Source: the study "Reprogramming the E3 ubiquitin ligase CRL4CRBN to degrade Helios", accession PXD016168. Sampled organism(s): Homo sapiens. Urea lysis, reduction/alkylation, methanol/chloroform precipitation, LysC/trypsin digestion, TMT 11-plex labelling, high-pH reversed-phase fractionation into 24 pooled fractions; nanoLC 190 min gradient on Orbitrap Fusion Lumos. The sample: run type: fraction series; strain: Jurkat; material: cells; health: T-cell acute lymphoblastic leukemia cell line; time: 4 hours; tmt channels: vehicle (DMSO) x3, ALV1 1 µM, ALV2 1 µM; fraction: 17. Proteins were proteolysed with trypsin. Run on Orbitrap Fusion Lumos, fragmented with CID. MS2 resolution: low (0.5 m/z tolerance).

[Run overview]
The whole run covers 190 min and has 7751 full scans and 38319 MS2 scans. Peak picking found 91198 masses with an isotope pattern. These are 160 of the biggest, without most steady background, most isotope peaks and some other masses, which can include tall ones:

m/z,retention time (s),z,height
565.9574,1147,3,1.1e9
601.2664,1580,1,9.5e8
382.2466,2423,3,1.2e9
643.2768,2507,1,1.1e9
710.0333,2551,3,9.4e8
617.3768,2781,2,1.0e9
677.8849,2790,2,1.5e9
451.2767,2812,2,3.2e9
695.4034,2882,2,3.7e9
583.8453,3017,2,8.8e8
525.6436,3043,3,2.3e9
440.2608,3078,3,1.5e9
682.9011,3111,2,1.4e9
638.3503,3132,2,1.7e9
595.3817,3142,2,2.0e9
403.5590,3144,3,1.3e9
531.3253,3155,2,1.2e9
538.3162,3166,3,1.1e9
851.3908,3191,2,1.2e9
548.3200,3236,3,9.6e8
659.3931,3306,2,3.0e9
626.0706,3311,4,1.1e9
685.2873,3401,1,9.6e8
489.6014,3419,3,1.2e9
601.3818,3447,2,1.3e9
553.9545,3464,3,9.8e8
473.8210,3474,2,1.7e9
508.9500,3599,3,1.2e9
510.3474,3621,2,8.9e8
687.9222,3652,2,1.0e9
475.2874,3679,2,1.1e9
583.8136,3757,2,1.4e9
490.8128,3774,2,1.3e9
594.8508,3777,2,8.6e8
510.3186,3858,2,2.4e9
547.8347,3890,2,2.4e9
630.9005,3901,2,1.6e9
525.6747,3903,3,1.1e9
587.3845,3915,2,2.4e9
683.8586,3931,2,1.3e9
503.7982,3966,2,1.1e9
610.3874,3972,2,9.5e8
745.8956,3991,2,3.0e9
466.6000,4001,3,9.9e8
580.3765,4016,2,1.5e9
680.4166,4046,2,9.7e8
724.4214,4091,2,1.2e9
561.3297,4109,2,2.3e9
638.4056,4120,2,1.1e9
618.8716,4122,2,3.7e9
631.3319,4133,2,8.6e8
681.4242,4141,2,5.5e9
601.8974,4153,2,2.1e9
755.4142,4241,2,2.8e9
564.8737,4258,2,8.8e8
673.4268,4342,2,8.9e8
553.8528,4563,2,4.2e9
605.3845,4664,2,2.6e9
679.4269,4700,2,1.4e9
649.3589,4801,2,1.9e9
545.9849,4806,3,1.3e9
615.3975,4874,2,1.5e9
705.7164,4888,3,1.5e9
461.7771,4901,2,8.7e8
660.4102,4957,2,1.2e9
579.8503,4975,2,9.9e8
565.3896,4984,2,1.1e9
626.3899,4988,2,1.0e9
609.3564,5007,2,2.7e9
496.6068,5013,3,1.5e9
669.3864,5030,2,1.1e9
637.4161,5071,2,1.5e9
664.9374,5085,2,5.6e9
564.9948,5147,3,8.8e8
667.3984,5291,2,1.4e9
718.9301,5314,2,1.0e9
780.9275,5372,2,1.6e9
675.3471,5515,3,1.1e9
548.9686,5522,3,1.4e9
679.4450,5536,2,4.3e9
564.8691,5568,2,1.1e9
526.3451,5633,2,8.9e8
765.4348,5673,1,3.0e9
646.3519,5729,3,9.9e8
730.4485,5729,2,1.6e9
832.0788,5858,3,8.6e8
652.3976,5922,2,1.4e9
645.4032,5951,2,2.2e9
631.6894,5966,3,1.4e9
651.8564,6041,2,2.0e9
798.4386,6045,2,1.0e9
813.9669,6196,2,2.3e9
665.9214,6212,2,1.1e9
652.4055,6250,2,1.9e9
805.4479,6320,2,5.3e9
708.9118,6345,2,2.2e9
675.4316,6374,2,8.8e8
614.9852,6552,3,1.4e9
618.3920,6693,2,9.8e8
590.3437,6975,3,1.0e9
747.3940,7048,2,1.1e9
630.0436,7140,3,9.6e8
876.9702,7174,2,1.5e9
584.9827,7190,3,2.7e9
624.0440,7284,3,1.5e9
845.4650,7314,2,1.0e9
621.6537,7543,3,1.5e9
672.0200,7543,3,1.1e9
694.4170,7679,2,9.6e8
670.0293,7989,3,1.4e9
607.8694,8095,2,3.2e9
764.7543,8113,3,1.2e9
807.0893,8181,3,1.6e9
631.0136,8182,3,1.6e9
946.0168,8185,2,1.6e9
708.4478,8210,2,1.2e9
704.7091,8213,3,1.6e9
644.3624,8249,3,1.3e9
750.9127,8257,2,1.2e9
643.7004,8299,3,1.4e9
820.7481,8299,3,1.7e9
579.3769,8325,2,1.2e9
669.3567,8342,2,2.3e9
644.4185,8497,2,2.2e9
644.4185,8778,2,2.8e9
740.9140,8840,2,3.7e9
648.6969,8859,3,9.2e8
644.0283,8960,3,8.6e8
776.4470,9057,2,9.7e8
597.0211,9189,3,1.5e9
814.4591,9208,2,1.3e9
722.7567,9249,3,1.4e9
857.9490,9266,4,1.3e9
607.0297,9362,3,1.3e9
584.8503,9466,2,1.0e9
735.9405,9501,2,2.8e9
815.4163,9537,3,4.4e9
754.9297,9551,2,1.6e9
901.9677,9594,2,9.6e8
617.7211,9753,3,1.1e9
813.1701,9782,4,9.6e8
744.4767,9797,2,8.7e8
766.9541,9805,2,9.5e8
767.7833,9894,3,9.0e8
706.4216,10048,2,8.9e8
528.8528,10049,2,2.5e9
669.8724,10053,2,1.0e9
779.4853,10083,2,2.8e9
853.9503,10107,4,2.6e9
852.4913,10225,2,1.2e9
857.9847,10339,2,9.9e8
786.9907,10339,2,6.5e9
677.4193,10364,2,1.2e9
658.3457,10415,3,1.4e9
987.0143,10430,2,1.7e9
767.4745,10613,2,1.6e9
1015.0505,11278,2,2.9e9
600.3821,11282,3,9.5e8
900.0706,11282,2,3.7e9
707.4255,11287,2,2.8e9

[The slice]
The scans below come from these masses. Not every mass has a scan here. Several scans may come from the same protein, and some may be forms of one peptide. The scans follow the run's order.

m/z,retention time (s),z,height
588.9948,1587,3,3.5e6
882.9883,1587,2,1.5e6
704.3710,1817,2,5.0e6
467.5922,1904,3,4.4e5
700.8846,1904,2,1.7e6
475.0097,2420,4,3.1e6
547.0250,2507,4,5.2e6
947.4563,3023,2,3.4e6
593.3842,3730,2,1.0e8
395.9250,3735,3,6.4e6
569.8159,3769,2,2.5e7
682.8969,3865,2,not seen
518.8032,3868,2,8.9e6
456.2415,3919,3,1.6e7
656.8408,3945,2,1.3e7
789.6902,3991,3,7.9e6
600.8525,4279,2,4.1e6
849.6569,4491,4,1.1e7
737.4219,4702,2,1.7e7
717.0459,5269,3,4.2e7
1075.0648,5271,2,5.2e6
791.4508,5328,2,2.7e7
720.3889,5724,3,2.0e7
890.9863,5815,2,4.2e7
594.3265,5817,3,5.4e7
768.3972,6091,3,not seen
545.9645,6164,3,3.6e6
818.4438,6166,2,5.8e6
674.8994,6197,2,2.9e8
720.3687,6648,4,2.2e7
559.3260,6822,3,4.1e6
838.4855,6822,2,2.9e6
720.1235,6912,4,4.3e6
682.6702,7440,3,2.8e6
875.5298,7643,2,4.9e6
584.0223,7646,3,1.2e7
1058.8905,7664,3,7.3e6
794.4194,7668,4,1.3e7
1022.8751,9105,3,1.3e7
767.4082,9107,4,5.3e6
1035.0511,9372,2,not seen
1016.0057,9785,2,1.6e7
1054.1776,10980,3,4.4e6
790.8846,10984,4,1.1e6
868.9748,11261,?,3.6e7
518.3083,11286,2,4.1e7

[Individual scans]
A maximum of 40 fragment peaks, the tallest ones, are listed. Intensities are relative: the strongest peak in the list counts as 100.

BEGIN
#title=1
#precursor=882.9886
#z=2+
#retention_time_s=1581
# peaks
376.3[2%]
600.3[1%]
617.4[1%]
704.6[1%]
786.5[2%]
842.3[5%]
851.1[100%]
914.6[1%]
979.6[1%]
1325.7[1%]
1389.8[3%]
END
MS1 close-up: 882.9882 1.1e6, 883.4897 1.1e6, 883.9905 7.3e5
What each peak is: {"376.3": "y1", "617.4": "y4", "704.6": "y5", "786.5": "b6", "914.6": "b7", "979.6": "y7", "1389.8": "b12"}
ID: (+229.16)-GQGQSVQM(+15.99)SGAIK(+229.16) - almost certain

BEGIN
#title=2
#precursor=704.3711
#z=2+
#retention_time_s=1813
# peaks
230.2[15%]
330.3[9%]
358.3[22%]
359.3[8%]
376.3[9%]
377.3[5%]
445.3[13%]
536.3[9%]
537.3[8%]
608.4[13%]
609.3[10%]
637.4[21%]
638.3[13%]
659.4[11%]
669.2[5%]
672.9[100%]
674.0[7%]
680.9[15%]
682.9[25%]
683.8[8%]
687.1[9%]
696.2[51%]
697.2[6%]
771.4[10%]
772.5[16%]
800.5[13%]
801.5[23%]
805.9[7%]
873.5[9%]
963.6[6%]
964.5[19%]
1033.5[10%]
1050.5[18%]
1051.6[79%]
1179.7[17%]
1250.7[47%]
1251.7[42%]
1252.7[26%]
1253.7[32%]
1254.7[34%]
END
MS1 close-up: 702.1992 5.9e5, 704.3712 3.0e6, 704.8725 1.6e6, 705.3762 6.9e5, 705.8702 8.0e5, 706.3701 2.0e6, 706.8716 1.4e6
What each peak is: {"330.3": "a1", "358.3": "b1", "376.3": "y1", "445.3": "b2", "536.3": "y2", "608.4": "b3", "637.4": "y3", "771.4": "b4", "800.5": "y4", "963.6": "y5", "1033.5": "y6-NH3", "1050.5": "y6"}
ID: (+229.16)-QSYYTC(+57.02)K(+229.16) - almost certain

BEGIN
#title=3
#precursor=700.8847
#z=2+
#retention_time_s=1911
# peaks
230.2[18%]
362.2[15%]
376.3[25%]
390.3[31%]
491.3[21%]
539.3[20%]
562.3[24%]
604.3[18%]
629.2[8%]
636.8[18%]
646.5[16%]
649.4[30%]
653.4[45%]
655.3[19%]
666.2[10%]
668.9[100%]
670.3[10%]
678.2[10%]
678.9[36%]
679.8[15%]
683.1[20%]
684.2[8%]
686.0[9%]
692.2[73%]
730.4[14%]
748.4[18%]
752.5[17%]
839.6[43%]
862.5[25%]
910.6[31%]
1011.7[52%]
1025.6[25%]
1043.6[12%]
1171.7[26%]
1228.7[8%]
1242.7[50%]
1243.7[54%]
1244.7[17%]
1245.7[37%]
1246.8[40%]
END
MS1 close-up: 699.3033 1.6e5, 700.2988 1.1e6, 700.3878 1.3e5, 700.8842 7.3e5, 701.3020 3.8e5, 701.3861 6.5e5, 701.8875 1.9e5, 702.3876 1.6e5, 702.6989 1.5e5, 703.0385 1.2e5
What each peak is: {"362.2": "a1", "376.3": "y1", "390.3": "b1", "491.3": "b2", "539.3": "y2", "562.3": "b3", "649.4": "b4", "653.4": "y3", "692.2": "p-H2O^2+", "730.4": "b5-H2O", "748.4": "b5", "752.5": "y4", "839.6": "y5", "862.5": "b6", "910.6": "y6", "1011.7": "y7", "1025.6": "b7"}
ID: (+229.16)-C(+57.02)TASVNYK(+229.16) - almost certain

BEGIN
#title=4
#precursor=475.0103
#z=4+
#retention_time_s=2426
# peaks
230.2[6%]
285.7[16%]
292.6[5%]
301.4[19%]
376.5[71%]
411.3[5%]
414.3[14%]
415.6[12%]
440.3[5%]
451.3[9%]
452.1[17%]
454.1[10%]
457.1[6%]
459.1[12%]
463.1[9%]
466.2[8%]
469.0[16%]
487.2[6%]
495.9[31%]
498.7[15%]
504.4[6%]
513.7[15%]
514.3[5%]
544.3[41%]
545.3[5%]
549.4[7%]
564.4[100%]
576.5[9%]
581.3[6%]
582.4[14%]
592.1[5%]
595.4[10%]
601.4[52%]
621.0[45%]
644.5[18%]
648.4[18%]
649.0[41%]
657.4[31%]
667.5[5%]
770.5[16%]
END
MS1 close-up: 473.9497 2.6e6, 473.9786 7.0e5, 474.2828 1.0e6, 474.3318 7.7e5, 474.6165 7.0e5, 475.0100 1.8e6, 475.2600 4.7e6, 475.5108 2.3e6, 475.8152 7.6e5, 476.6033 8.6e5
What each peak is: {"376.5": "y1", "452.1": "y9^3+", "495.9": "y6^2+", "513.7": "y2", "544.3": "b3", "545.3": "b3 13C", "564.4": "y7^2+", "621.0": "y8^2+", "644.5": "b9^2+", "657.4": "b4", "667.5": "y4", "770.5": "b5"}
ID: (+229.16)-GQEILHC(+57.02)YGPHK(+229.16) - almost certain

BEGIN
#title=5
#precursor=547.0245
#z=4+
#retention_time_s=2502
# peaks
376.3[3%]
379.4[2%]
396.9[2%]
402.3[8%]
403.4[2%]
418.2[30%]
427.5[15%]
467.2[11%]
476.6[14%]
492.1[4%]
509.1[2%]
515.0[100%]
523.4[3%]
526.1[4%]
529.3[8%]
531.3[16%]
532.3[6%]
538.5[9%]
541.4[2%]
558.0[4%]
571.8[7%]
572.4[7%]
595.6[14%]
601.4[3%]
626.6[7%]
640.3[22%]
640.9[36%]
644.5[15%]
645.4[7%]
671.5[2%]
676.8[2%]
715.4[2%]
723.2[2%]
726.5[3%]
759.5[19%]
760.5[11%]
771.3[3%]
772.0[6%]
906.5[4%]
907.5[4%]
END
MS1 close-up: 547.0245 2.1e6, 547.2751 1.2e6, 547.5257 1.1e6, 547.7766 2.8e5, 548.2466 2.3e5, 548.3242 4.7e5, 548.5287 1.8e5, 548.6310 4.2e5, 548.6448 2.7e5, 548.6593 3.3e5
What each peak is: {"402.3": "y3", "403.4": "y3 13C", "476.6": "b10^3+", "515.0": "b11^3+", "531.3": "y4", "532.3": "y4 13C", "571.8": "b8^2+", "595.6": "b13^3+", "601.4": "b4", "640.3": "b9^2+", "644.5": "y5", "645.4": "y5 13C", "759.5": "y6", "760.5": "y6 13C", "906.5": "y7"}
ID: (+229.16)-GAQDRPQC(+57.02)HFDIEINR - almost certain

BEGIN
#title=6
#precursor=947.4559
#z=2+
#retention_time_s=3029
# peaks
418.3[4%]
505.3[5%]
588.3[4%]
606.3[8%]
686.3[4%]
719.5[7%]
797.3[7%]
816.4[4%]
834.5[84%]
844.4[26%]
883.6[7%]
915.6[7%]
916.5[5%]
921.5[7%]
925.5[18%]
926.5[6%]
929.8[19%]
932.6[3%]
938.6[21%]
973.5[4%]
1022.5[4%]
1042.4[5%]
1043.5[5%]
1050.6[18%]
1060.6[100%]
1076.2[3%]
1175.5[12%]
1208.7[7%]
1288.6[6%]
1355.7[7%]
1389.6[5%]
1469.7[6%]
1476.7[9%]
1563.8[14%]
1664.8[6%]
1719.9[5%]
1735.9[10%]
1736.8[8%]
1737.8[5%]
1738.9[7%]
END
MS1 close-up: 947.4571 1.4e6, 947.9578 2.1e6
What each peak is: {"418.3": "b2", "505.3": "b3", "606.3": "b4", "686.3": "y5", "719.5": "b5", "816.4": "b6-H2O", "834.5": "b6", "844.4": "y7", "921.5": "b7", "938.6": "p-H2O^2+", "973.5": "y8", "1022.5": "a8", "1042.4": "y9-H2O", "1050.6": "b8", "1060.6": "y9", "1175.5": "y10", "1208.7": "b10", "1288.6": "y11", "1355.7": "b11", "1389.6": "y12", "1469.7": "b12", "1476.7": "y13", "1563.8": "y14", "1719.9": "b14"}
ID: (+229.16)-TSSTLDSEGTFNSYR - almost certain

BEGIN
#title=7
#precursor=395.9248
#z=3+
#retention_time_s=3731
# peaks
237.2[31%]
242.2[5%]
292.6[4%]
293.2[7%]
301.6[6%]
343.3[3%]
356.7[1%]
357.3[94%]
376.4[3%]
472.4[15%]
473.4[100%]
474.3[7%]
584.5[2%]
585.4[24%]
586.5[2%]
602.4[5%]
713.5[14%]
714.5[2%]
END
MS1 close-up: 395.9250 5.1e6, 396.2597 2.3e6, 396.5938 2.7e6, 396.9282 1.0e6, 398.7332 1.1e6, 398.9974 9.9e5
What each peak is: {"237.2": "y2^2+", "357.3": "b5^2+", "376.4": "y1", "472.4": "b2", "473.4": "y2", "474.3": "y2 13C", "584.5": "y4-NH3", "585.4": "b3", "586.5": "b3 13C", "713.5": "b5", "714.5": "y5"}
ID: (+229.16)-EILGAPK(+229.16) - highly likely; or (+229.16)-IEGLAPK(+229.16) - less likely
The evidence is split between these peptides.

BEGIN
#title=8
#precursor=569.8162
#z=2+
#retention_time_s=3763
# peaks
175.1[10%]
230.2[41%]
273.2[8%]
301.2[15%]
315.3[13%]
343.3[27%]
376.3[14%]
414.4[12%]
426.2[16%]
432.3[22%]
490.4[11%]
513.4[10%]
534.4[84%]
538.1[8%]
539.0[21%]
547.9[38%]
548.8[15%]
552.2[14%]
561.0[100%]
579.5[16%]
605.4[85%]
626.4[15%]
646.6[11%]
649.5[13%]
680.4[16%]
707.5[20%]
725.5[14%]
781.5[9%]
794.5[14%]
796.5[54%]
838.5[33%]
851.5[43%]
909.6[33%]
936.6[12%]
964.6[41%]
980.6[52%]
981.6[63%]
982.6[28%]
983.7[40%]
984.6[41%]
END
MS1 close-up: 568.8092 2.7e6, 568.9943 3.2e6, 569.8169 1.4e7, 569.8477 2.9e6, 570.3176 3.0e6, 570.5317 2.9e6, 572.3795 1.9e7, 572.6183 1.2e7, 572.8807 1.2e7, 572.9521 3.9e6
What each peak is: {"175.1": "y1", "230.2": "y4^2+", "273.2": "a1", "301.2": "b1", "414.4": "b2-H2O", "432.3": "b2", "561.0": "p-H2O^2+", "579.5": "b3", "680.4": "b4", "707.5": "y6", "794.5": "b5", "838.5": "y7", "851.5": "b6", "936.6": "a7", "964.6": "b7"}
ID: (+229.16)-AMFTNGLR - almost certain

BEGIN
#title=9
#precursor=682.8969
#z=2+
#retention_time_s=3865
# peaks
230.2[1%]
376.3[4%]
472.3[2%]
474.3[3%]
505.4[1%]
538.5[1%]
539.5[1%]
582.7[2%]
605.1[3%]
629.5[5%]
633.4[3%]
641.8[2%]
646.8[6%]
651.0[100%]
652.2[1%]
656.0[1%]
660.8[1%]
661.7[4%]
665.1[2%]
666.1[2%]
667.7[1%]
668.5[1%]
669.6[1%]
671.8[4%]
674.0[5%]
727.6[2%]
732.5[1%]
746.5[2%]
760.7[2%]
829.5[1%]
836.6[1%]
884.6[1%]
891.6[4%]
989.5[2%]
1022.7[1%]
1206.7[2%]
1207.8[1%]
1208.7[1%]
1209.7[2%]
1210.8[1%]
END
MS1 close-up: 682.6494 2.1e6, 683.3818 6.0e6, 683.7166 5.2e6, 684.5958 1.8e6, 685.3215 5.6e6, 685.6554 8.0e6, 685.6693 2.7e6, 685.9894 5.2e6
What each peak is: {"376.3": "y1", "472.3": "b2", "505.4": "y2", "633.4": "y4", "674.0": "p-H2O^2+", "732.5": "b4", "989.5": "b7"}
ID: (+229.16)-LEM(+15.99)LGAEK(+229.16) - highly likely; or (+229.16)-LEM(+15.99)QIEK(+229.16) - less likely
The evidence is split between these peptides.

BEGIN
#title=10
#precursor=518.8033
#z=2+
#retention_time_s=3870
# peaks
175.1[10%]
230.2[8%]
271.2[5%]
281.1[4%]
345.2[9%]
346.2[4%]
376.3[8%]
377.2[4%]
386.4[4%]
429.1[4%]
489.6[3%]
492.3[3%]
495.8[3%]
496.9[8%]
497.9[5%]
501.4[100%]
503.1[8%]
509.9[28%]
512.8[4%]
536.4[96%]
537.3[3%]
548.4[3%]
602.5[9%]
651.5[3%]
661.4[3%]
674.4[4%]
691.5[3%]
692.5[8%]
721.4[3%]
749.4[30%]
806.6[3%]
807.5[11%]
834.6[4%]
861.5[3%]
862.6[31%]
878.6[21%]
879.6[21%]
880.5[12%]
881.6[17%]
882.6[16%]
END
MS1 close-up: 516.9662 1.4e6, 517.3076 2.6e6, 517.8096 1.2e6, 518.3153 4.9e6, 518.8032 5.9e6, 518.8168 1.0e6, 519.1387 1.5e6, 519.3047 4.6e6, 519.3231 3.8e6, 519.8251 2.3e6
What each peak is: {"175.1": "y1", "271.2": "y2-NH3", "386.4": "b2", "501.4": "b3", "509.9": "p-H2O^2+", "536.4": "y4", "537.3": "y4 13C", "602.5": "b4", "651.5": "y5", "721.4": "a5", "749.4": "b5", "834.6": "a6", "862.6": "b6"}
ID: (+229.16)-GVDTFLR - almost certain

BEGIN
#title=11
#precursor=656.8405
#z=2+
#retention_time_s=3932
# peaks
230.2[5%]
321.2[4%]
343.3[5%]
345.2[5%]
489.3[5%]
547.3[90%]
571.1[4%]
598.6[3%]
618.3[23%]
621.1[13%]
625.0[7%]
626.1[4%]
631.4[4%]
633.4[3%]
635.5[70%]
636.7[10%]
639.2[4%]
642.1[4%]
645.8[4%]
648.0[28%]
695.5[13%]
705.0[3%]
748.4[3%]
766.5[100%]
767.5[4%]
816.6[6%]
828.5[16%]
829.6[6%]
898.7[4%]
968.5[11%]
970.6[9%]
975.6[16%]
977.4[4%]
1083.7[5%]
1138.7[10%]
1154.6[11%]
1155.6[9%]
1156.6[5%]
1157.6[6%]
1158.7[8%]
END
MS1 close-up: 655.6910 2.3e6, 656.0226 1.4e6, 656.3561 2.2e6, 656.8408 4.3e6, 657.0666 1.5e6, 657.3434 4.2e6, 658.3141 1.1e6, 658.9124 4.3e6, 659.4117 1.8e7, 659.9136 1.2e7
What each peak is: {"321.2": "y2-NH3", "345.2": "b1", "547.3": "b3", "618.3": "b4", "648.0": "p-H2O^2+", "695.5": "y5", "748.4": "y6-H2O", "766.5": "y6", "767.5": "y6 13C", "828.5": "b6", "829.6": "b6 13C", "968.5": "y8", "975.6": "b7", "1138.7": "b8"}
ID: (+229.16)-DSDAPLFYR - almost certain

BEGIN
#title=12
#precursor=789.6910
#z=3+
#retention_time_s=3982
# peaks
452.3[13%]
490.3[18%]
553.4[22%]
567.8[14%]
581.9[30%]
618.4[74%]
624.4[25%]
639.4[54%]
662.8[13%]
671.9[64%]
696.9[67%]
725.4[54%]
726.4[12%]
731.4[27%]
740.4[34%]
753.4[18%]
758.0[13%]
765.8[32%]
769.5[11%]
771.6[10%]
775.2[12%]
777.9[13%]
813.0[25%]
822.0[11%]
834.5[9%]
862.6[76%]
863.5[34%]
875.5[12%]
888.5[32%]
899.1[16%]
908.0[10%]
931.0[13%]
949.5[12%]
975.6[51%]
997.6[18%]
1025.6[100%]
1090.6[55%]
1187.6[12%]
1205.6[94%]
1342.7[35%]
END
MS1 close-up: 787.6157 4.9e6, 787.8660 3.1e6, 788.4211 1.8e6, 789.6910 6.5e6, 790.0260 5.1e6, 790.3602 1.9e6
What each peak is: {"452.3": "y4", "490.3": "b2", "553.4": "y5", "581.9": "b7^2+", "618.4": "b3", "624.4": "y6", "639.4": "b8^2+", "671.9": "y12^2+", "696.9": "b9^2+", "725.4": "y7", "726.4": "y7 13C", "731.4": "b10-H2O^2+", "740.4": "b10^2+", "753.4": "y13^2+", "813.0": "b11-H2O^2+", "822.0": "b11^2+", "834.5": "a5", "862.6": "b5", "863.5": "b5 13C", "875.5": "y15^2+", "888.5": "y8", "899.1": "b13-H2O^2+", "908.0": "b13^2+", "949.5": "b14-H2O^2+", "975.6": "y9", "997.6": "a6", "1025.6": "b6", "1090.6": "y10", "1187.6": "y11-H2O", "1205.6": "y11", "1342.7": "y12"}
ID: (+229.16)-MEQPFYHDDSYTATGYGR - almost certain

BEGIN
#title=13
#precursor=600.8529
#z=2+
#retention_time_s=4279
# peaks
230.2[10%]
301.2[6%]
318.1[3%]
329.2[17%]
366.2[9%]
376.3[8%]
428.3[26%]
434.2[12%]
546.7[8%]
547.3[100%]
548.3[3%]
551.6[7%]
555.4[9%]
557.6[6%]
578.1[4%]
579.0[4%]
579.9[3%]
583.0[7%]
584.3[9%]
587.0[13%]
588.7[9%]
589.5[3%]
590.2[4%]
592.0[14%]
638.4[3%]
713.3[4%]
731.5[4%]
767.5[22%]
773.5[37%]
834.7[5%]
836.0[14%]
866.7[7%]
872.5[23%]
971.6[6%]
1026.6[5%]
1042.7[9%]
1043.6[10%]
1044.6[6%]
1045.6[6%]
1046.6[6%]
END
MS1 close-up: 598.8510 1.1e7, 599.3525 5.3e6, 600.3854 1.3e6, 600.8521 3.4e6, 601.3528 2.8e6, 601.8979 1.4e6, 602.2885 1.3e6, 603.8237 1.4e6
What each peak is: {"301.2": "a1", "318.1": "y2-NH3", "329.2": "b1", "428.3": "b2", "434.2": "y3", "592.0": "p-H2O^2+", "638.4": "b4", "767.5": "b5", "773.5": "y6", "866.7": "b6", "872.5": "y7", "1026.6": "b7"}
ID: (+229.16)-VVPIEVC(+57.02)R - almost certain

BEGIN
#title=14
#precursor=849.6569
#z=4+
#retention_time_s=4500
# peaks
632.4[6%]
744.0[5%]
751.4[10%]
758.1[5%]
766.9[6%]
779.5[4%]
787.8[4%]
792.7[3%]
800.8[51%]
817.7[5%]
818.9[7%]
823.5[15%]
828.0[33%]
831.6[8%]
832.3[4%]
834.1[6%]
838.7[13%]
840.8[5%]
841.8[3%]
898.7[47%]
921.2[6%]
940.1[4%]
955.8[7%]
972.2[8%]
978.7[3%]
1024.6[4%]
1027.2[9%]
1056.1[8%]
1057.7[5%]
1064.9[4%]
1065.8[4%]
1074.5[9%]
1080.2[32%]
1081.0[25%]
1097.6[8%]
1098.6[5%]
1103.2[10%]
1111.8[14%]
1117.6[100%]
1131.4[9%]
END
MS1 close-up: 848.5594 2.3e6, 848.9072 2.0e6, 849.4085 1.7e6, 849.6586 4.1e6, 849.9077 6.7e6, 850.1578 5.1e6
What each peak is: none
ID: no confident match

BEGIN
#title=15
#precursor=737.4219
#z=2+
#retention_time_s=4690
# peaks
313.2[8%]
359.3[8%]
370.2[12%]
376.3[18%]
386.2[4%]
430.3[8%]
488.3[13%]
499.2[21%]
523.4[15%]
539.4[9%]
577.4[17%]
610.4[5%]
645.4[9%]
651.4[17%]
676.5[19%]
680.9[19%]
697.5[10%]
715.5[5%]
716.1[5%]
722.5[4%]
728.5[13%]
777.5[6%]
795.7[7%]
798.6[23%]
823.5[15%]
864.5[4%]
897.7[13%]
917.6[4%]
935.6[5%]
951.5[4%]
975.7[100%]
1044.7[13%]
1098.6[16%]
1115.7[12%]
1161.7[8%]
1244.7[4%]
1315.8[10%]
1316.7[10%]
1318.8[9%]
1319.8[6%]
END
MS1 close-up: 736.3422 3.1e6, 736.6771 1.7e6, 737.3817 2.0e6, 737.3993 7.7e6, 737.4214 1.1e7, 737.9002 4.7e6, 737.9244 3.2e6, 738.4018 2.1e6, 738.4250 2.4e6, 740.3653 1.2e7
What each peak is: {"359.3": "b1", "376.3": "y1", "430.3": "b2", "539.4": "y2", "577.4": "b3", "610.4": "y3", "676.5": "b4", "697.5": "y4", "728.5": "p-H2O^2+", "777.5": "b5", "798.6": "y5", "864.5": "b6", "897.7": "y6", "917.6": "b7-H2O", "935.6": "b7", "1044.7": "y7", "1098.6": "b8", "1115.7": "y8"}
ID: (+229.16)-EAFVTSAYK(+229.16) - almost certain

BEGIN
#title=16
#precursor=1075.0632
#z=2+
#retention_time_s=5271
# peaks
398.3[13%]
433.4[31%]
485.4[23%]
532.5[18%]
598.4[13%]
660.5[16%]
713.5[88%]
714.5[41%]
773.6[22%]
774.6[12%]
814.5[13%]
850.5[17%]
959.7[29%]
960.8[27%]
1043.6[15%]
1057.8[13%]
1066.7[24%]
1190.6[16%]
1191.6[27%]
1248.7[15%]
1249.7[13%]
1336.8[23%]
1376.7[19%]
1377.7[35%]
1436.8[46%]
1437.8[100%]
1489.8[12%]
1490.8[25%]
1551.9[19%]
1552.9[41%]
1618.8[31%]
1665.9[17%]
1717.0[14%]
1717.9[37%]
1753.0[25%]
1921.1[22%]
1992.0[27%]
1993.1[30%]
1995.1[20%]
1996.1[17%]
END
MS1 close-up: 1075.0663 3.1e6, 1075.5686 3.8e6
What each peak is: {"398.3": "b2", "433.4": "y2", "485.4": "b3", "532.5": "y3", "598.4": "b4", "660.5": "y4", "713.5": "b5", "714.5": "b5 13C", "773.6": "y5", "774.6": "y5 13C", "814.5": "b6", "959.7": "y7", "1043.6": "b8-H2O", "1190.6": "b9", "1248.7": "y9", "1249.7": "y9 13C", "1376.7": "b11", "1436.8": "y11", "1489.8": "b12", "1551.9": "y12", "1717.0": "b14"}
ID: (+229.16)-PASIDTSC(+57.02)EGELQVGK(+229.16) - almost certain

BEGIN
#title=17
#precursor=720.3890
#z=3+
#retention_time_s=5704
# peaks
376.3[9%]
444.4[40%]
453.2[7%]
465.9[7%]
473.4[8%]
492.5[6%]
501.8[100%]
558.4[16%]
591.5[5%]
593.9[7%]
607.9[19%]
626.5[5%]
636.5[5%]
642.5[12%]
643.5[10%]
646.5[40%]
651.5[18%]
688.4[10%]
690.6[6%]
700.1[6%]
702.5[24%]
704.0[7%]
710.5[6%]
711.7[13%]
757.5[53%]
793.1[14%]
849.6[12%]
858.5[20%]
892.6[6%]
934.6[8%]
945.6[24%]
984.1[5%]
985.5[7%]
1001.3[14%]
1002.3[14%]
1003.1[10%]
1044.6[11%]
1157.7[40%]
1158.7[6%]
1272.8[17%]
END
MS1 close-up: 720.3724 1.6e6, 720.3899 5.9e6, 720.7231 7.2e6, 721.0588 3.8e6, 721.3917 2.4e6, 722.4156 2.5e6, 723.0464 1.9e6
What each peak is: {"444.4": "b6^2+ or y4-H2O", "473.4": "y9^2+", "501.8": "b7^2+", "607.9": "b9^2+", "626.5": "b4-NH3", "642.5": "b10-H2O^2+", "646.5": "y6", "651.5": "b10^2+", "700.1": "b11^2+", "757.5": "b12^2+", "793.1": "b13^2+", "849.6": "b14^2+", "858.5": "y8", "934.6": "b16-H2O^2+", "945.6": "y9", "984.1": "b17-H2O^2+", "985.5": "b7-NH3", "1044.6": "y10", "1157.7": "y11", "1158.7": "y11 13C", "1272.8": "y12"}
ID: (+229.16)-GSLREDDLVSPDALSTVR - almost certain

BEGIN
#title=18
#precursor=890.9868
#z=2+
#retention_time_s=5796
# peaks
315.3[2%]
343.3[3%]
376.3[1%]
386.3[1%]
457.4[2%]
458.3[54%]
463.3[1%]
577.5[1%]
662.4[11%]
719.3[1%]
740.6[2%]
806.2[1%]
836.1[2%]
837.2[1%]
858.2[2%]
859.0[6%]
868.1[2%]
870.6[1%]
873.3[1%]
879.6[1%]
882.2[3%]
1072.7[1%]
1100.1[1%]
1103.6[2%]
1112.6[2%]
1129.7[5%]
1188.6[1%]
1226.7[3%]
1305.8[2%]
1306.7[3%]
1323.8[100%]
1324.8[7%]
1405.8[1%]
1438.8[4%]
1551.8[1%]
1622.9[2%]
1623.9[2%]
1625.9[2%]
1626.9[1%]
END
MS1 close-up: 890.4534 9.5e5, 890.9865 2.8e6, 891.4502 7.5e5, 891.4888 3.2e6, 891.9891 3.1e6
What each peak is: {"315.3": "a1", "343.3": "b1", "458.3": "b2", "463.3": "y2", "577.5": "y3", "662.4": "y10^2+", "740.6": "y4", "882.2": "p-H2O^2+", "1129.7": "y8", "1226.7": "y9", "1305.8": "y10-H2O", "1306.7": "y10-NH3", "1323.8": "y10", "1324.8": "y10 13C", "1405.8": "b11", "1438.8": "y11"}
ID: (+229.16)-LDPPGGQFYNSK(+229.16) - almost certain

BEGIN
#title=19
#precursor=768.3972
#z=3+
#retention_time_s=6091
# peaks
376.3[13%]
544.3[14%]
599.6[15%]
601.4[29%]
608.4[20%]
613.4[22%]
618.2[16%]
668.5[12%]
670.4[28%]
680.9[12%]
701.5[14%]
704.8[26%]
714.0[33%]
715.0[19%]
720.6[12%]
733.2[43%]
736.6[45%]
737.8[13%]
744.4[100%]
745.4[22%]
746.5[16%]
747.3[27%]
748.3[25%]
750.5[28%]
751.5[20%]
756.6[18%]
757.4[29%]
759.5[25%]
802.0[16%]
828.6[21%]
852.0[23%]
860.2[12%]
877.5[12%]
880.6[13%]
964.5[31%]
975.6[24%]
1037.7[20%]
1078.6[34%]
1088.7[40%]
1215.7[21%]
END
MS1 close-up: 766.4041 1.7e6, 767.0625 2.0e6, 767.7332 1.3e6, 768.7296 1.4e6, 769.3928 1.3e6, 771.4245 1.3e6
What each peak is: {"544.3": "y5", "601.4": "y6", "608.4": "y11^2+", "613.4": "b9^2+", "670.4": "b10^2+", "714.0": "b11^2+", "757.4": "b5", "828.6": "b6", "852.0": "b13^2+", "877.5": "y8", "880.6": "b14^2+", "964.5": "y9", "975.6": "b7", "1078.6": "y10", "1088.7": "b8", "1215.7": "y11"}
ID: (+229.16)-QQAAQ(+0.98)AFIHNSLYGPGTNR - about even; or (+229.16)-QQ(+0.98)AAQAFIHNSLYGPGTNR - less likely; or (+229.16)-Q(+0.98)QAAQAFIHNSLYGPGTNR - less likely
The doubt is over which residue is modified.

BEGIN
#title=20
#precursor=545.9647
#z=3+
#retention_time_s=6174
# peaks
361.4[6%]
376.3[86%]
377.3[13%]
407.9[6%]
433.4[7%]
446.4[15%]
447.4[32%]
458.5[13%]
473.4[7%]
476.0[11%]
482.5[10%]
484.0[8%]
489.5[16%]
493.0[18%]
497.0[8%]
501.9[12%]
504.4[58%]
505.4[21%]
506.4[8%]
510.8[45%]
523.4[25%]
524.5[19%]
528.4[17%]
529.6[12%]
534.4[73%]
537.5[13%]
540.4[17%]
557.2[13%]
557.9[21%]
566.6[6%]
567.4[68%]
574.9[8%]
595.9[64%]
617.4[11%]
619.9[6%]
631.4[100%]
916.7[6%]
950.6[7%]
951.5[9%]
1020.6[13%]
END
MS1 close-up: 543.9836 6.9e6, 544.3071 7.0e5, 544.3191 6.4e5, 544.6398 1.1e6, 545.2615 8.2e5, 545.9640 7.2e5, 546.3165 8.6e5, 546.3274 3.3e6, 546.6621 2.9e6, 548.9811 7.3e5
What each peak is: {"376.3": "y1", "377.3": "y1 13C", "447.4": "b7^2+", "476.0": "b8^2+", "482.5": "y6^2+", "523.4": "y2", "557.2": "b9^2+", "950.6": "b8"}
ID: (+229.16)-GGESIYGGYFK(+229.16) - highly likely

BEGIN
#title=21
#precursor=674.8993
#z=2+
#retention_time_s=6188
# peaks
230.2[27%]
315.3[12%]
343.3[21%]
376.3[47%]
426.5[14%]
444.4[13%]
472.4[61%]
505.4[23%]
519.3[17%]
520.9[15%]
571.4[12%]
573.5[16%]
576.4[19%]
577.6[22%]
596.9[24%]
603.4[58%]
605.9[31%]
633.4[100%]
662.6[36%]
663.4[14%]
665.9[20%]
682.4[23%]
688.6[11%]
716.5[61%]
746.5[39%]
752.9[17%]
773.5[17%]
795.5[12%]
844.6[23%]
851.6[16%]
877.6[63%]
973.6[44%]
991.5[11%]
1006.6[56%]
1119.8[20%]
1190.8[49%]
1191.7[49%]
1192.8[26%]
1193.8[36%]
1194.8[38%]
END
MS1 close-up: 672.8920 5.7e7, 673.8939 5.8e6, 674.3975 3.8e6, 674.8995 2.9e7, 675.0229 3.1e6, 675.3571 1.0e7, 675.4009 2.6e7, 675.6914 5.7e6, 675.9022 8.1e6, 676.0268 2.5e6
Relative to scan 9, the neutral mass is about 16.00 Da lighter. Shared peaks include scan 9's b2, y1, y2 and y4. Moved by the same mass: that scan's b4 to 716.5, b7 to 973.6.
What each peak is: {"315.3": "a1", "343.3": "b1", "376.3": "y1", "444.4": "a2", "472.4": "b2", "505.4": "y2", "576.4": "y3", "603.4": "b3", "633.4": "y4", "665.9": "p-H2O^2+", "716.5": "b4", "746.5": "y5", "773.5": "b5", "844.6": "b6", "877.6": "y6", "973.6": "b7", "1006.6": "y7"}
ID: (+229.16)-LEMLGAEK(+229.16) - almost certain

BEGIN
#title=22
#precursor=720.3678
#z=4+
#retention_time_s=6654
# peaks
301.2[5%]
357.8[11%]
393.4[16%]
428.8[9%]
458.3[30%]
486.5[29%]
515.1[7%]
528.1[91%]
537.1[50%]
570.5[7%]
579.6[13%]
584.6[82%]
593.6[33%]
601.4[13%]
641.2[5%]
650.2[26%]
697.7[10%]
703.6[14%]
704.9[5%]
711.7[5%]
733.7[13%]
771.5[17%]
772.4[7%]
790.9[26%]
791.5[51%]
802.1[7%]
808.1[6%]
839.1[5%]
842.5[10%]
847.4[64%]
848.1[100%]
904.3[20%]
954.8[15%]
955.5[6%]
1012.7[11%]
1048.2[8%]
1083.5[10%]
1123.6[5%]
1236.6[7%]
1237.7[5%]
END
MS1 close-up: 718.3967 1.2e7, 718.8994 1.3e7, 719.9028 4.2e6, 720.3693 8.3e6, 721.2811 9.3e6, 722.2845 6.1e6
What each peak is: {"301.2": "b3^2+", "357.8": "b4^2+", "393.4": "b5^2+", "428.8": "b6^2+", "458.3": "y4", "486.5": "b7^2+", "528.1": "y16^3+ or b8-H2O^2+", "537.1": "b8^2+", "593.6": "b9^2+", "601.4": "b3", "650.2": "b10^2+", "703.6": "b19^3+", "733.7": "y15^2+", "771.5": "y7", "772.4": "y7 13C", "790.9": "y16^2+ or b14-H2O^2+", "808.1": "b22^3+", "842.5": "y8", "847.4": "y17^2+", "904.3": "y18^2+", "954.8": "y19^2+", "1083.5": "y22^2+"}
ID: (+229.16)-FSHLAADTIIN(+0.98)GGATSHLAPTDPADR - highly likely

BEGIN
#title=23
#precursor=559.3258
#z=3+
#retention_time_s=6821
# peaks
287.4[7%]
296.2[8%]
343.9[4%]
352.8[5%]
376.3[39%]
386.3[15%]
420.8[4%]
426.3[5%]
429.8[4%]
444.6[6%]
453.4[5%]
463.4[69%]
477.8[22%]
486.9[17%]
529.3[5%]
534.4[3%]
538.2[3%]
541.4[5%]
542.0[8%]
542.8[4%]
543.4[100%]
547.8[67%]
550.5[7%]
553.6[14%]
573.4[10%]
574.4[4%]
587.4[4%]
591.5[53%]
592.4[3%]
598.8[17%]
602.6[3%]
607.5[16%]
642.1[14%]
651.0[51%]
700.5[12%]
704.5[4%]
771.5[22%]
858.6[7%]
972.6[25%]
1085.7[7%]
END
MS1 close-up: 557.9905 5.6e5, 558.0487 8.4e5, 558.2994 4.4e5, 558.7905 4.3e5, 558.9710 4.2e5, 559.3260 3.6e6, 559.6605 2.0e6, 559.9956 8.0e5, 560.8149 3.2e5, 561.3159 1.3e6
What each peak is: {"296.2": "y3^2+", "352.8": "y4^2+", "376.3": "y1", "386.3": "b5^2+", "420.8": "b6-H2O^2+", "429.8": "b6^2+", "453.4": "y6^2+", "463.4": "y2", "477.8": "b7-H2O^2+", "486.9": "b7^2+", "534.4": "b8-H2O^2+", "543.4": "b8^2+", "553.6": "p-H2O^3+", "573.4": "y3-H2O", "587.4": "b3", "591.5": "y3", "592.4": "y3 13C", "607.5": "b9^2+", "642.1": "b10-H2O^2+", "651.0": "b10^2+", "700.5": "b4", "704.5": "y4", "771.5": "b5", "858.6": "b6", "972.6": "b7", "1085.7": "b8"}
ID: (+229.16)-IDEIASNLQSK(+229.16) - almost certain

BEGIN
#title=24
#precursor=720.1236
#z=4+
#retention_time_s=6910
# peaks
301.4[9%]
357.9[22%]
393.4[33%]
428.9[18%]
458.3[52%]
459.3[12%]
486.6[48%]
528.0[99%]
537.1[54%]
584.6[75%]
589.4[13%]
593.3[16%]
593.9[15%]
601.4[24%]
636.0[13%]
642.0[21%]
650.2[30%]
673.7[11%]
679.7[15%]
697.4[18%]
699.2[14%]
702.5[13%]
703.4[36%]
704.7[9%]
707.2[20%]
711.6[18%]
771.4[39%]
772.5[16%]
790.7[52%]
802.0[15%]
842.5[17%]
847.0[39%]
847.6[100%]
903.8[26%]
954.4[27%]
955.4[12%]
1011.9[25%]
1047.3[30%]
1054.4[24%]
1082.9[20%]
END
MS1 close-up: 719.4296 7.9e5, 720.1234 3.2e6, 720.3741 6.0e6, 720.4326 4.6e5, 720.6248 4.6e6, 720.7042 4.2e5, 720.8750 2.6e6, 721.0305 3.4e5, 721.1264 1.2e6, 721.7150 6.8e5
Compared with scan 22, this peptide measures about 0.98 Da lighter. Shared peaks include scan 22's b9^2+, b10^2+, b19^3+, y4, y7, y8, y17^2+ and y19^2+.
What each peak is: {"301.4": "b3^2+", "357.9": "b4^2+", "393.4": "b5^2+", "428.9": "b6^2+", "458.3": "y4", "459.3": "y4 13C", "486.6": "b7^2+", "537.1": "b8^2+", "593.3": "b9^2+", "601.4": "b3", "642.0": "b17^3+", "650.2": "b10^2+", "679.7": "b18^3+", "703.4": "b19^3+", "707.2": "b11^2+", "771.4": "y7", "772.5": "y7 13C", "790.7": "y16^2+", "842.5": "y8", "847.0": "y17^2+", "903.8": "y18^2+", "954.4": "y19^2+", "1011.9": "y20^2+", "1047.3": "y21^2+", "1054.4": "b19^2+", "1082.9": "y22^2+"}
ID: (+229.16)-FSHLAADTIINGGATSHLAPTDPADR - almost certain

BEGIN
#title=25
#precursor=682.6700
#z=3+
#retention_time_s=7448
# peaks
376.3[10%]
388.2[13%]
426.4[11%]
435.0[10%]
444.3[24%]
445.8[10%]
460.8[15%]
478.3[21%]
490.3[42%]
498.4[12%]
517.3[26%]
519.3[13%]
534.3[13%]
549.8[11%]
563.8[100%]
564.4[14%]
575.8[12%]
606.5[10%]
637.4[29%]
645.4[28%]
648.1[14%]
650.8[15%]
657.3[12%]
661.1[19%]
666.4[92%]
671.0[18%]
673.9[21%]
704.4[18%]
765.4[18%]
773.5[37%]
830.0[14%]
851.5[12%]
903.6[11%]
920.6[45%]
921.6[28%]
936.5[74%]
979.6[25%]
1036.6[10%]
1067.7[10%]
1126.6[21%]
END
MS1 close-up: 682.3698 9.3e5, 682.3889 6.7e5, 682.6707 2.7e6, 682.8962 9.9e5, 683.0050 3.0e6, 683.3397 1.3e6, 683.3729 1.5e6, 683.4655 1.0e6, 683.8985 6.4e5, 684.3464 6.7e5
What each peak is: {"388.2": "y3", "460.8": "y7^2+", "478.3": "b2", "490.3": "b6^2+", "517.3": "y4", "534.3": "y8^2+", "563.8": "b7^2+", "637.4": "b8^2+", "645.4": "y5", "704.4": "b4", "765.4": "b10^2+", "773.5": "y6", "830.0": "b11^2+", "851.5": "b5", "920.6": "y7", "921.6": "y7 13C", "936.5": "b13^2+", "979.6": "b6", "1067.7": "y8", "1126.6": "b7"}
ID: (+229.16)-TFPEM(+15.99)QFFQQENVR - almost certain

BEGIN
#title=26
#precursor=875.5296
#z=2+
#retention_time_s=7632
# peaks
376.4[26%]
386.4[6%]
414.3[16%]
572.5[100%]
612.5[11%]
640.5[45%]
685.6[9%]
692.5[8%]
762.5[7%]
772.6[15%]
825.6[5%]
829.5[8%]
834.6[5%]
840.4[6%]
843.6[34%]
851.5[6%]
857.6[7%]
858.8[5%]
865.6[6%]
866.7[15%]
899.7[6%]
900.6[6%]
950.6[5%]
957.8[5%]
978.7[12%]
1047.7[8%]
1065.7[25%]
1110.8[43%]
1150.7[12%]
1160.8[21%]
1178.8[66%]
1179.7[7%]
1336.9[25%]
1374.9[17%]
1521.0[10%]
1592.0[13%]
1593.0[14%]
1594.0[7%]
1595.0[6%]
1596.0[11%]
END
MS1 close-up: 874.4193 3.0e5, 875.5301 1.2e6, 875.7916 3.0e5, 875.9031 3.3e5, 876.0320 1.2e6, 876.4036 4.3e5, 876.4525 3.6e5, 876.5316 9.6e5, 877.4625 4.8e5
What each peak is: {"376.4": "y1", "386.4": "a2", "414.3": "b2", "572.5": "y3", "612.5": "a4", "640.5": "b4", "685.6": "y4", "772.6": "y5", "865.6": "b6", "866.7": "p-H2O^2+", "950.6": "a7", "978.7": "b7", "1047.7": "b8-H2O", "1065.7": "b8", "1110.8": "y8", "1150.7": "a9", "1160.8": "b9-H2O", "1178.8": "b9", "1179.7": "b9 13C", "1336.9": "y10", "1374.9": "b11"}
ID: (+229.16)-PSPEPQISIPVK(+229.16) - almost certain

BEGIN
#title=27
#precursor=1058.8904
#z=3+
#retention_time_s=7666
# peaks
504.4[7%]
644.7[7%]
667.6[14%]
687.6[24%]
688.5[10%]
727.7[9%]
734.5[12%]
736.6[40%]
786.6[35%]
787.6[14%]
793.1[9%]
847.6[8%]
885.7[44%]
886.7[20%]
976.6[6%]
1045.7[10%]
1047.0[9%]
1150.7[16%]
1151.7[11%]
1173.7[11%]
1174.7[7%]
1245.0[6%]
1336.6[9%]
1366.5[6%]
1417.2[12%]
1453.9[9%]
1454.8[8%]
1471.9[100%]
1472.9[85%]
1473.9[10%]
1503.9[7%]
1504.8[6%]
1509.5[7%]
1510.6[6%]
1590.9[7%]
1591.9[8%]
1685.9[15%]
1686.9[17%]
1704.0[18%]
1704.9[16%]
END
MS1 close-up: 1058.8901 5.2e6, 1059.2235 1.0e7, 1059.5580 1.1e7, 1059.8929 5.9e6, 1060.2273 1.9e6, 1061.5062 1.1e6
What each peak is: {"504.4": "y2", "644.7": "y9^2+", "667.6": "b10^2+", "687.6": "b5", "688.5": "b5 13C", "734.5": "y4", "736.6": "y11^2+", "786.6": "b6", "787.6": "b6 13C", "793.1": "y12^2+", "847.6": "y5", "885.7": "b7", "886.7": "b7 13C", "976.6": "y6", "1045.7": "b8", "1150.7": "y8", "1151.7": "y8 13C", "1173.7": "b9", "1174.7": "b9 13C", "1245.0": "y20^2+", "1336.6": "b23^2+", "1366.5": "y23^2+", "1417.2": "y24^2+", "1453.9": "y11-H2O", "1454.8": "y11-H2O 13C", "1471.9": "y11", "1472.9": "y11 13C", "1503.9": "b12", "1504.8": "b12 13C", "1590.9": "b13", "1591.9": "b13 13C", "1685.9": "b14-H2O", "1704.0": "b14", "1704.9": "b14 13C"}
ID: (+229.16)-ITSGVVVC(+57.02)QC(+57.02)GLSIPSHSSELTEQK(+229.16) - almost certain

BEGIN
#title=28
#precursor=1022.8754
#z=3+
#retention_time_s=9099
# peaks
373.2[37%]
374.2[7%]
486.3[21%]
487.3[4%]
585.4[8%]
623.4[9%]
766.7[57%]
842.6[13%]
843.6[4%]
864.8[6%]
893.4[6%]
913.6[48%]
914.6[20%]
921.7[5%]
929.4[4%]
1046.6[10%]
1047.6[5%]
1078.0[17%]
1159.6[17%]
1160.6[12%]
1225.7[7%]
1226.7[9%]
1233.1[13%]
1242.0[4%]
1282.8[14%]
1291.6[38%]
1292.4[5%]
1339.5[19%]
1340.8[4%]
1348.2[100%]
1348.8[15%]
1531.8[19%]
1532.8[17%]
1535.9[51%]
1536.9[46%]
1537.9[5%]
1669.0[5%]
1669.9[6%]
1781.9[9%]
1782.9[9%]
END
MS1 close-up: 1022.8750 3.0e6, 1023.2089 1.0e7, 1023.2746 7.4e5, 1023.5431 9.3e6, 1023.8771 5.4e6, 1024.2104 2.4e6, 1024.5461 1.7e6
What each peak is: {"373.2": "y3", "374.2": "y3 13C", "486.3": "y4", "487.3": "y4 13C", "585.4": "y5", "766.7": "y16^2+", "842.6": "b6", "843.6": "b6 13C", "893.4": "y19^2+", "913.6": "b7", "914.6": "b7 13C", "921.7": "y20^2+", "1078.0": "y24^2+", "1225.7": "b11", "1242.0": "b26^2+", "1282.8": "b12", "1291.6": "b27^2+", "1348.2": "b28^2+", "1531.8": "y16", "1532.8": "y16 13C", "1535.9": "b15", "1536.9": "b15 13C"}
ID: (+229.16)-LISPAMAPGSAGGPVPGGNSSSSSSVVIPTR - highly likely

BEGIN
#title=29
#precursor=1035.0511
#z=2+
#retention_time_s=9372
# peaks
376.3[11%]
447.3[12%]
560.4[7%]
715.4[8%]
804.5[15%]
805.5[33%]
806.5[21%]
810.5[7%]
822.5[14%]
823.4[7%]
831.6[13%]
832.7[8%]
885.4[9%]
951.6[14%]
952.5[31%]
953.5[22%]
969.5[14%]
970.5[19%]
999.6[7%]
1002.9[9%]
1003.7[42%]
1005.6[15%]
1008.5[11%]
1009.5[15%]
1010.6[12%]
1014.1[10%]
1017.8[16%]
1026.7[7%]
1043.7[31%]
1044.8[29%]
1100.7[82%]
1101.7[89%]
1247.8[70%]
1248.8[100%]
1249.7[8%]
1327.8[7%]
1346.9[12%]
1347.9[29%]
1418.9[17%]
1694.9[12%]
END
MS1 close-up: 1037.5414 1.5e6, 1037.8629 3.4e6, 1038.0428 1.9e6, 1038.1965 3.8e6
What each peak is: {"376.3": "y1", "447.3": "y2", "560.4": "y3", "804.5": "b7-H2O", "805.5": "b7-NH3", "806.5": "b7-NH3 13C", "822.5": "b7", "823.4": "b7 13C", "831.6": "y6", "832.7": "y6 13C", "951.6": "b8-H2O", "952.5": "b8-NH3", "953.5": "b8-NH3 13C", "969.5": "b8", "1008.5": "b9-H2O", "1009.5": "b9-NH3", "1043.7": "y8", "1100.7": "y9", "1247.8": "y10", "1346.9": "y11"}
ID: LYNTC(+57.02)AVFGPDGTLLAK(+229.16) - almost certain

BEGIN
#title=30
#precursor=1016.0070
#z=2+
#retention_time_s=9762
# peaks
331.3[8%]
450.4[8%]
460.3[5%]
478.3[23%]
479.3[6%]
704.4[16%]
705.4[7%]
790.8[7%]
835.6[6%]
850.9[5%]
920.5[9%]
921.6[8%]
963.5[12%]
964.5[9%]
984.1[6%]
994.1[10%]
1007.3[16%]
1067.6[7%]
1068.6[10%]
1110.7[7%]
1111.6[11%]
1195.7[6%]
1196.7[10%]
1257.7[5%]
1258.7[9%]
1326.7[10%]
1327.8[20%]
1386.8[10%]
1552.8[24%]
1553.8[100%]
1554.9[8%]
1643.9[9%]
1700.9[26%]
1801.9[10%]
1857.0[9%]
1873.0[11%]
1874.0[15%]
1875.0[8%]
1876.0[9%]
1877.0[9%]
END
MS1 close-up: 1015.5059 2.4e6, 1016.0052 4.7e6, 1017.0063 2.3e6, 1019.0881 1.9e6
What each peak is: {"331.3": "b1", "450.4": "a2", "460.3": "b2-H2O", "478.3": "b2", "479.3": "b2 13C", "704.4": "b4", "705.4": "b4 13C", "835.6": "b5", "920.5": "y7", "963.5": "b6", "964.5": "b6 13C", "1007.3": "p-NH3^2+", "1067.6": "y8", "1110.7": "b7", "1195.7": "y9", "1257.7": "b8", "1326.7": "y10", "1552.8": "y12"}
ID: (+229.16)-TFPEMQFFQQENVR picked at isotope +1 - about even; or (+229.16)-TFPEMQFFQ(+0.98)QENVR - less likely; or (+229.16)-TFPEMQ(+0.98)FFQQENVR - less likely; or (+229.16)-TFPEMQFFQQ(+0.98)ENVR - less likely
The 1 Da shift has two readings: isotope or deamidation.

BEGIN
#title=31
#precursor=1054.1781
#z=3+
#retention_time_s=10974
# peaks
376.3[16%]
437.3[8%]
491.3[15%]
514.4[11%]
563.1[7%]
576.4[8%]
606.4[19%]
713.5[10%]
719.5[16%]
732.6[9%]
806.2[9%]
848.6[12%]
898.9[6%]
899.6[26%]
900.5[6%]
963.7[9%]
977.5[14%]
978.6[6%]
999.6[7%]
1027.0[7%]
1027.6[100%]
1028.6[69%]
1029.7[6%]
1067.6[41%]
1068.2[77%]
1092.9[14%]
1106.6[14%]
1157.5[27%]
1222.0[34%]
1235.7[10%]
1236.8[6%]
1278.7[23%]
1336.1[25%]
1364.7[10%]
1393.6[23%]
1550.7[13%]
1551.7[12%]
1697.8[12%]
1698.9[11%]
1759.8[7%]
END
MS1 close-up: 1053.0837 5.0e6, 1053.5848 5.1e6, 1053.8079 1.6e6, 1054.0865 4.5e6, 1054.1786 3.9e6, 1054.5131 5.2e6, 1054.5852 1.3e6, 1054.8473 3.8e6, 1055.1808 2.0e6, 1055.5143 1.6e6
What each peak is: {"376.3": "y1", "491.3": "y2", "514.4": "b6^2+", "563.1": "b7^2+", "576.4": "b3", "606.4": "y3", "713.5": "b4", "719.5": "y4", "732.6": "b10^2+", "806.2": "b11^2+", "848.6": "y5", "898.9": "b13^2+", "899.6": "b5", "900.5": "b5 13C", "963.7": "b14^2+", "977.5": "y6", "978.6": "y6 13C", "999.6": "a6", "1027.6": "b6", "1028.6": "b6 13C", "1067.6": "y16^2+", "1092.9": "b16^2+", "1106.6": "y7", "1157.5": "b17^2+", "1222.0": "b18^2+", "1235.7": "y8", "1236.8": "y8 13C", "1364.7": "y9", "1550.7": "y11", "1551.7": "y11 13C", "1697.8": "y12", "1698.9": "y12 13C"}
ID: (+229.16)-QAFHWQPPLEFGEEEEEEIDDK(+229.16) - almost certain

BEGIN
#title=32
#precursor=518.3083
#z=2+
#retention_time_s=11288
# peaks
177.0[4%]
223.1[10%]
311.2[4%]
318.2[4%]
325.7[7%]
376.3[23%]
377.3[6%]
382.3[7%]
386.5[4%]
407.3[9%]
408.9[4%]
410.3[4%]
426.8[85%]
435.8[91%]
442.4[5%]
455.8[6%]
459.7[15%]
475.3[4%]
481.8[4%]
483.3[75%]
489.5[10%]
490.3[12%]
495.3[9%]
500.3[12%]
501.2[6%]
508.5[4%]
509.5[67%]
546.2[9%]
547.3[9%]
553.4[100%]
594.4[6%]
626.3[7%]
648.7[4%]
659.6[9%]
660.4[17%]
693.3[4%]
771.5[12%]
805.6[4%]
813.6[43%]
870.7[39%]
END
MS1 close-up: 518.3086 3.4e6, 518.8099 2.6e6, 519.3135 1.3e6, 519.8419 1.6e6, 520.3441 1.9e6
What each peak is: none
ID: unknown

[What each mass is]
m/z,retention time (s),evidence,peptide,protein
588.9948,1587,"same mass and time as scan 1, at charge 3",(+229.16)-GQGQSVQM(+15.99)SGAIK(+229.16),TBC1D5
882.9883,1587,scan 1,(+229.16)-GQGQSVQM(+15.99)SGAIK(+229.16),TBC1D5
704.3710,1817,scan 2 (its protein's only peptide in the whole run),(+229.16)-QSYYTC(+57.02)K(+229.16),ERCC8 (rests on one peptide)
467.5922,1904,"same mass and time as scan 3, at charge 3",(+229.16)-C(+57.02)TASVNYK(+229.16),SGO1
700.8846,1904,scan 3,(+229.16)-C(+57.02)TASVNYK(+229.16),SGO1
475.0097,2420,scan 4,(+229.16)-GQEILHC(+57.02)YGPHK(+229.16),SMYD4
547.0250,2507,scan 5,(+229.16)-GAQDRPQC(+57.02)HFDIEINR,NKTR
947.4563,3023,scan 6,(+229.16)-TSSTLDSEGTFNSYR,TBC1D5
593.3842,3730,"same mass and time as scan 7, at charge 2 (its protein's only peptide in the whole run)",(+229.16)-EILGAPK(+229.16),TMEM100 (rests on one peptide)
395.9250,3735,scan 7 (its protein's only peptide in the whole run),(+229.16)-EILGAPK(+229.16),TMEM100 (rests on one peptide)
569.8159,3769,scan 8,(+229.16)-AMFTNGLR,KEAP1
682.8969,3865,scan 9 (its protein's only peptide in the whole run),(+229.16)-LEM(+15.99)LGAEK(+229.16),MED20 (rests on one peptide)
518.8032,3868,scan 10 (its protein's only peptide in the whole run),(+229.16)-GVDTFLR,PALB2 (rests on one peptide)
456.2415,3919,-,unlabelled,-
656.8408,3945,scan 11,(+229.16)-DSDAPLFYR,SMYD4
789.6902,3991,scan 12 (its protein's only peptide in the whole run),(+229.16)-MEQPFYHDDSYTATGYGR,JUNB (rests on one peptide)
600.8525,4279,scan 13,(+229.16)-VVPIEVC(+57.02)R,ZNF462
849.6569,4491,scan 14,unlabelled,-
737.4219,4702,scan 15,(+229.16)-EAFVTSAYK(+229.16),NSRP1
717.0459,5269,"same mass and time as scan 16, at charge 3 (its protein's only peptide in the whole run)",(+229.16)-PASIDTSC(+57.02)EGELQVGK(+229.16),EAF1 (rests on one peptide)
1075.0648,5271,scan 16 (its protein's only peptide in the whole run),(+229.16)-PASIDTSC(+57.02)EGELQVGK(+229.16),EAF1 (rests on one peptide)
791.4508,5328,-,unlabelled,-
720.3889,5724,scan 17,(+229.16)-GSLREDDLVSPDALSTVR,PALD1
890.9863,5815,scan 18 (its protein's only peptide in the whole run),(+229.16)-LDPPGGQFYNSK(+229.16),CD2BP2 (rests on one peptide)
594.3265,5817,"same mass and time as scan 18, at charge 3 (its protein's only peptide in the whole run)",(+229.16)-LDPPGGQFYNSK(+229.16),CD2BP2 (rests on one peptide)
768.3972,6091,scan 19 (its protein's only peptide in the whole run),(+229.16)-QQAAQ(+0.98)AFIHNSLYGPGTNR (site uncertain),NOL7 (rests on one peptide)
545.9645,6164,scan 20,(+229.16)-GGESIYGGYFK(+229.16),NKTR
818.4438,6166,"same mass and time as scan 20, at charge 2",(+229.16)-GGESIYGGYFK(+229.16),NKTR
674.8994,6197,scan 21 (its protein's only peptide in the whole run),(+229.16)-LEMLGAEK(+229.16),MED20 (rests on one peptide)
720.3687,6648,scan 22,(+229.16)-FSHLAADTIIN(+0.98)GGATSHLAPTDPADR,HIP1R
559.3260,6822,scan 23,(+229.16)-IDEIASNLQSK(+229.16),ZNF462
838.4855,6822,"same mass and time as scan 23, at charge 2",(+229.16)-IDEIASNLQSK(+229.16),ZNF462
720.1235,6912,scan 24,(+229.16)-FSHLAADTIINGGATSHLAPTDPADR,HIP1R
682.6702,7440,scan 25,(+229.16)-TFPEM(+15.99)QFFQQENVR,TBC1D5
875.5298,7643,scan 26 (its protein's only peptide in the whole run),(+229.16)-PSPEPQISIPVK(+229.16),PDHX (rests on one peptide)
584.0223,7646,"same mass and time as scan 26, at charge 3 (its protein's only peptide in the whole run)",(+229.16)-PSPEPQISIPVK(+229.16),PDHX (rests on one peptide)
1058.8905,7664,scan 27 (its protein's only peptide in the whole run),(+229.16)-ITSGVVVC(+57.02)QC(+57.02)GLSIPSHSSELTEQK(+229.16),RPAIN (rests on one peptide)
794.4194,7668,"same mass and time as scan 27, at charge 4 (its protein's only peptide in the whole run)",(+229.16)-ITSGVVVC(+57.02)QC(+57.02)GLSIPSHSSELTEQK(+229.16),RPAIN (rests on one peptide)
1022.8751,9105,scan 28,(+229.16)-LISPAMAPGSAGGPVPGGNSSSSSSVVIPTR,TBC1D5
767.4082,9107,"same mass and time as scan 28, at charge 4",(+229.16)-LISPAMAPGSAGGPVPGGNSSSSSSVVIPTR,TBC1D5
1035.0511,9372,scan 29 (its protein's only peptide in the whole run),LYNTC(+57.02)AVFGPDGTLLAK(+229.16),NIT2 (rests on one peptide)
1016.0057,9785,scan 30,(+229.16)-TFPEMQFFQQENVR picked at isotope +1 (uncertain),TBC1D5
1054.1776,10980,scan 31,(+229.16)-QAFHWQPPLEFGEEEEEEIDDK(+229.16),NKTR
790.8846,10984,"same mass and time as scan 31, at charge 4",(+229.16)-QAFHWQPPLEFGEEEEEEIDDK(+229.16),NKTR
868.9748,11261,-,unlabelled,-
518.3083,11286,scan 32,unlabelled,-

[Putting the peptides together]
- Scans 1, 6, 25, 28 and 30: 4 peptides of TBC1 domain family member 5 (TBC1D5, Q92609). These scans cover residues 42-56, 170-183, 468-498 and 685-697 of its 795 residues.
- Scans 4 and 11: 2 peptides of Protein-lysine N-methyltransferase SMYD4 (SMYD4, Q8IYR2). These scans cover residues 64-72 and 566-577 of its 804 residues.
- Scans 5, 20 and 31: 3 peptides of NK-tumor recognition protein (NKTR, P30414). These scans cover residues 2-17, 85-95 and 1012-1033 of its 1462 residues.
- Scans 13 and 23: 2 peptides of Zinc finger protein 462 (ZNF462, Q96JM2). These scans cover residues 696-706 and 2281-2288 of its 2506 residues.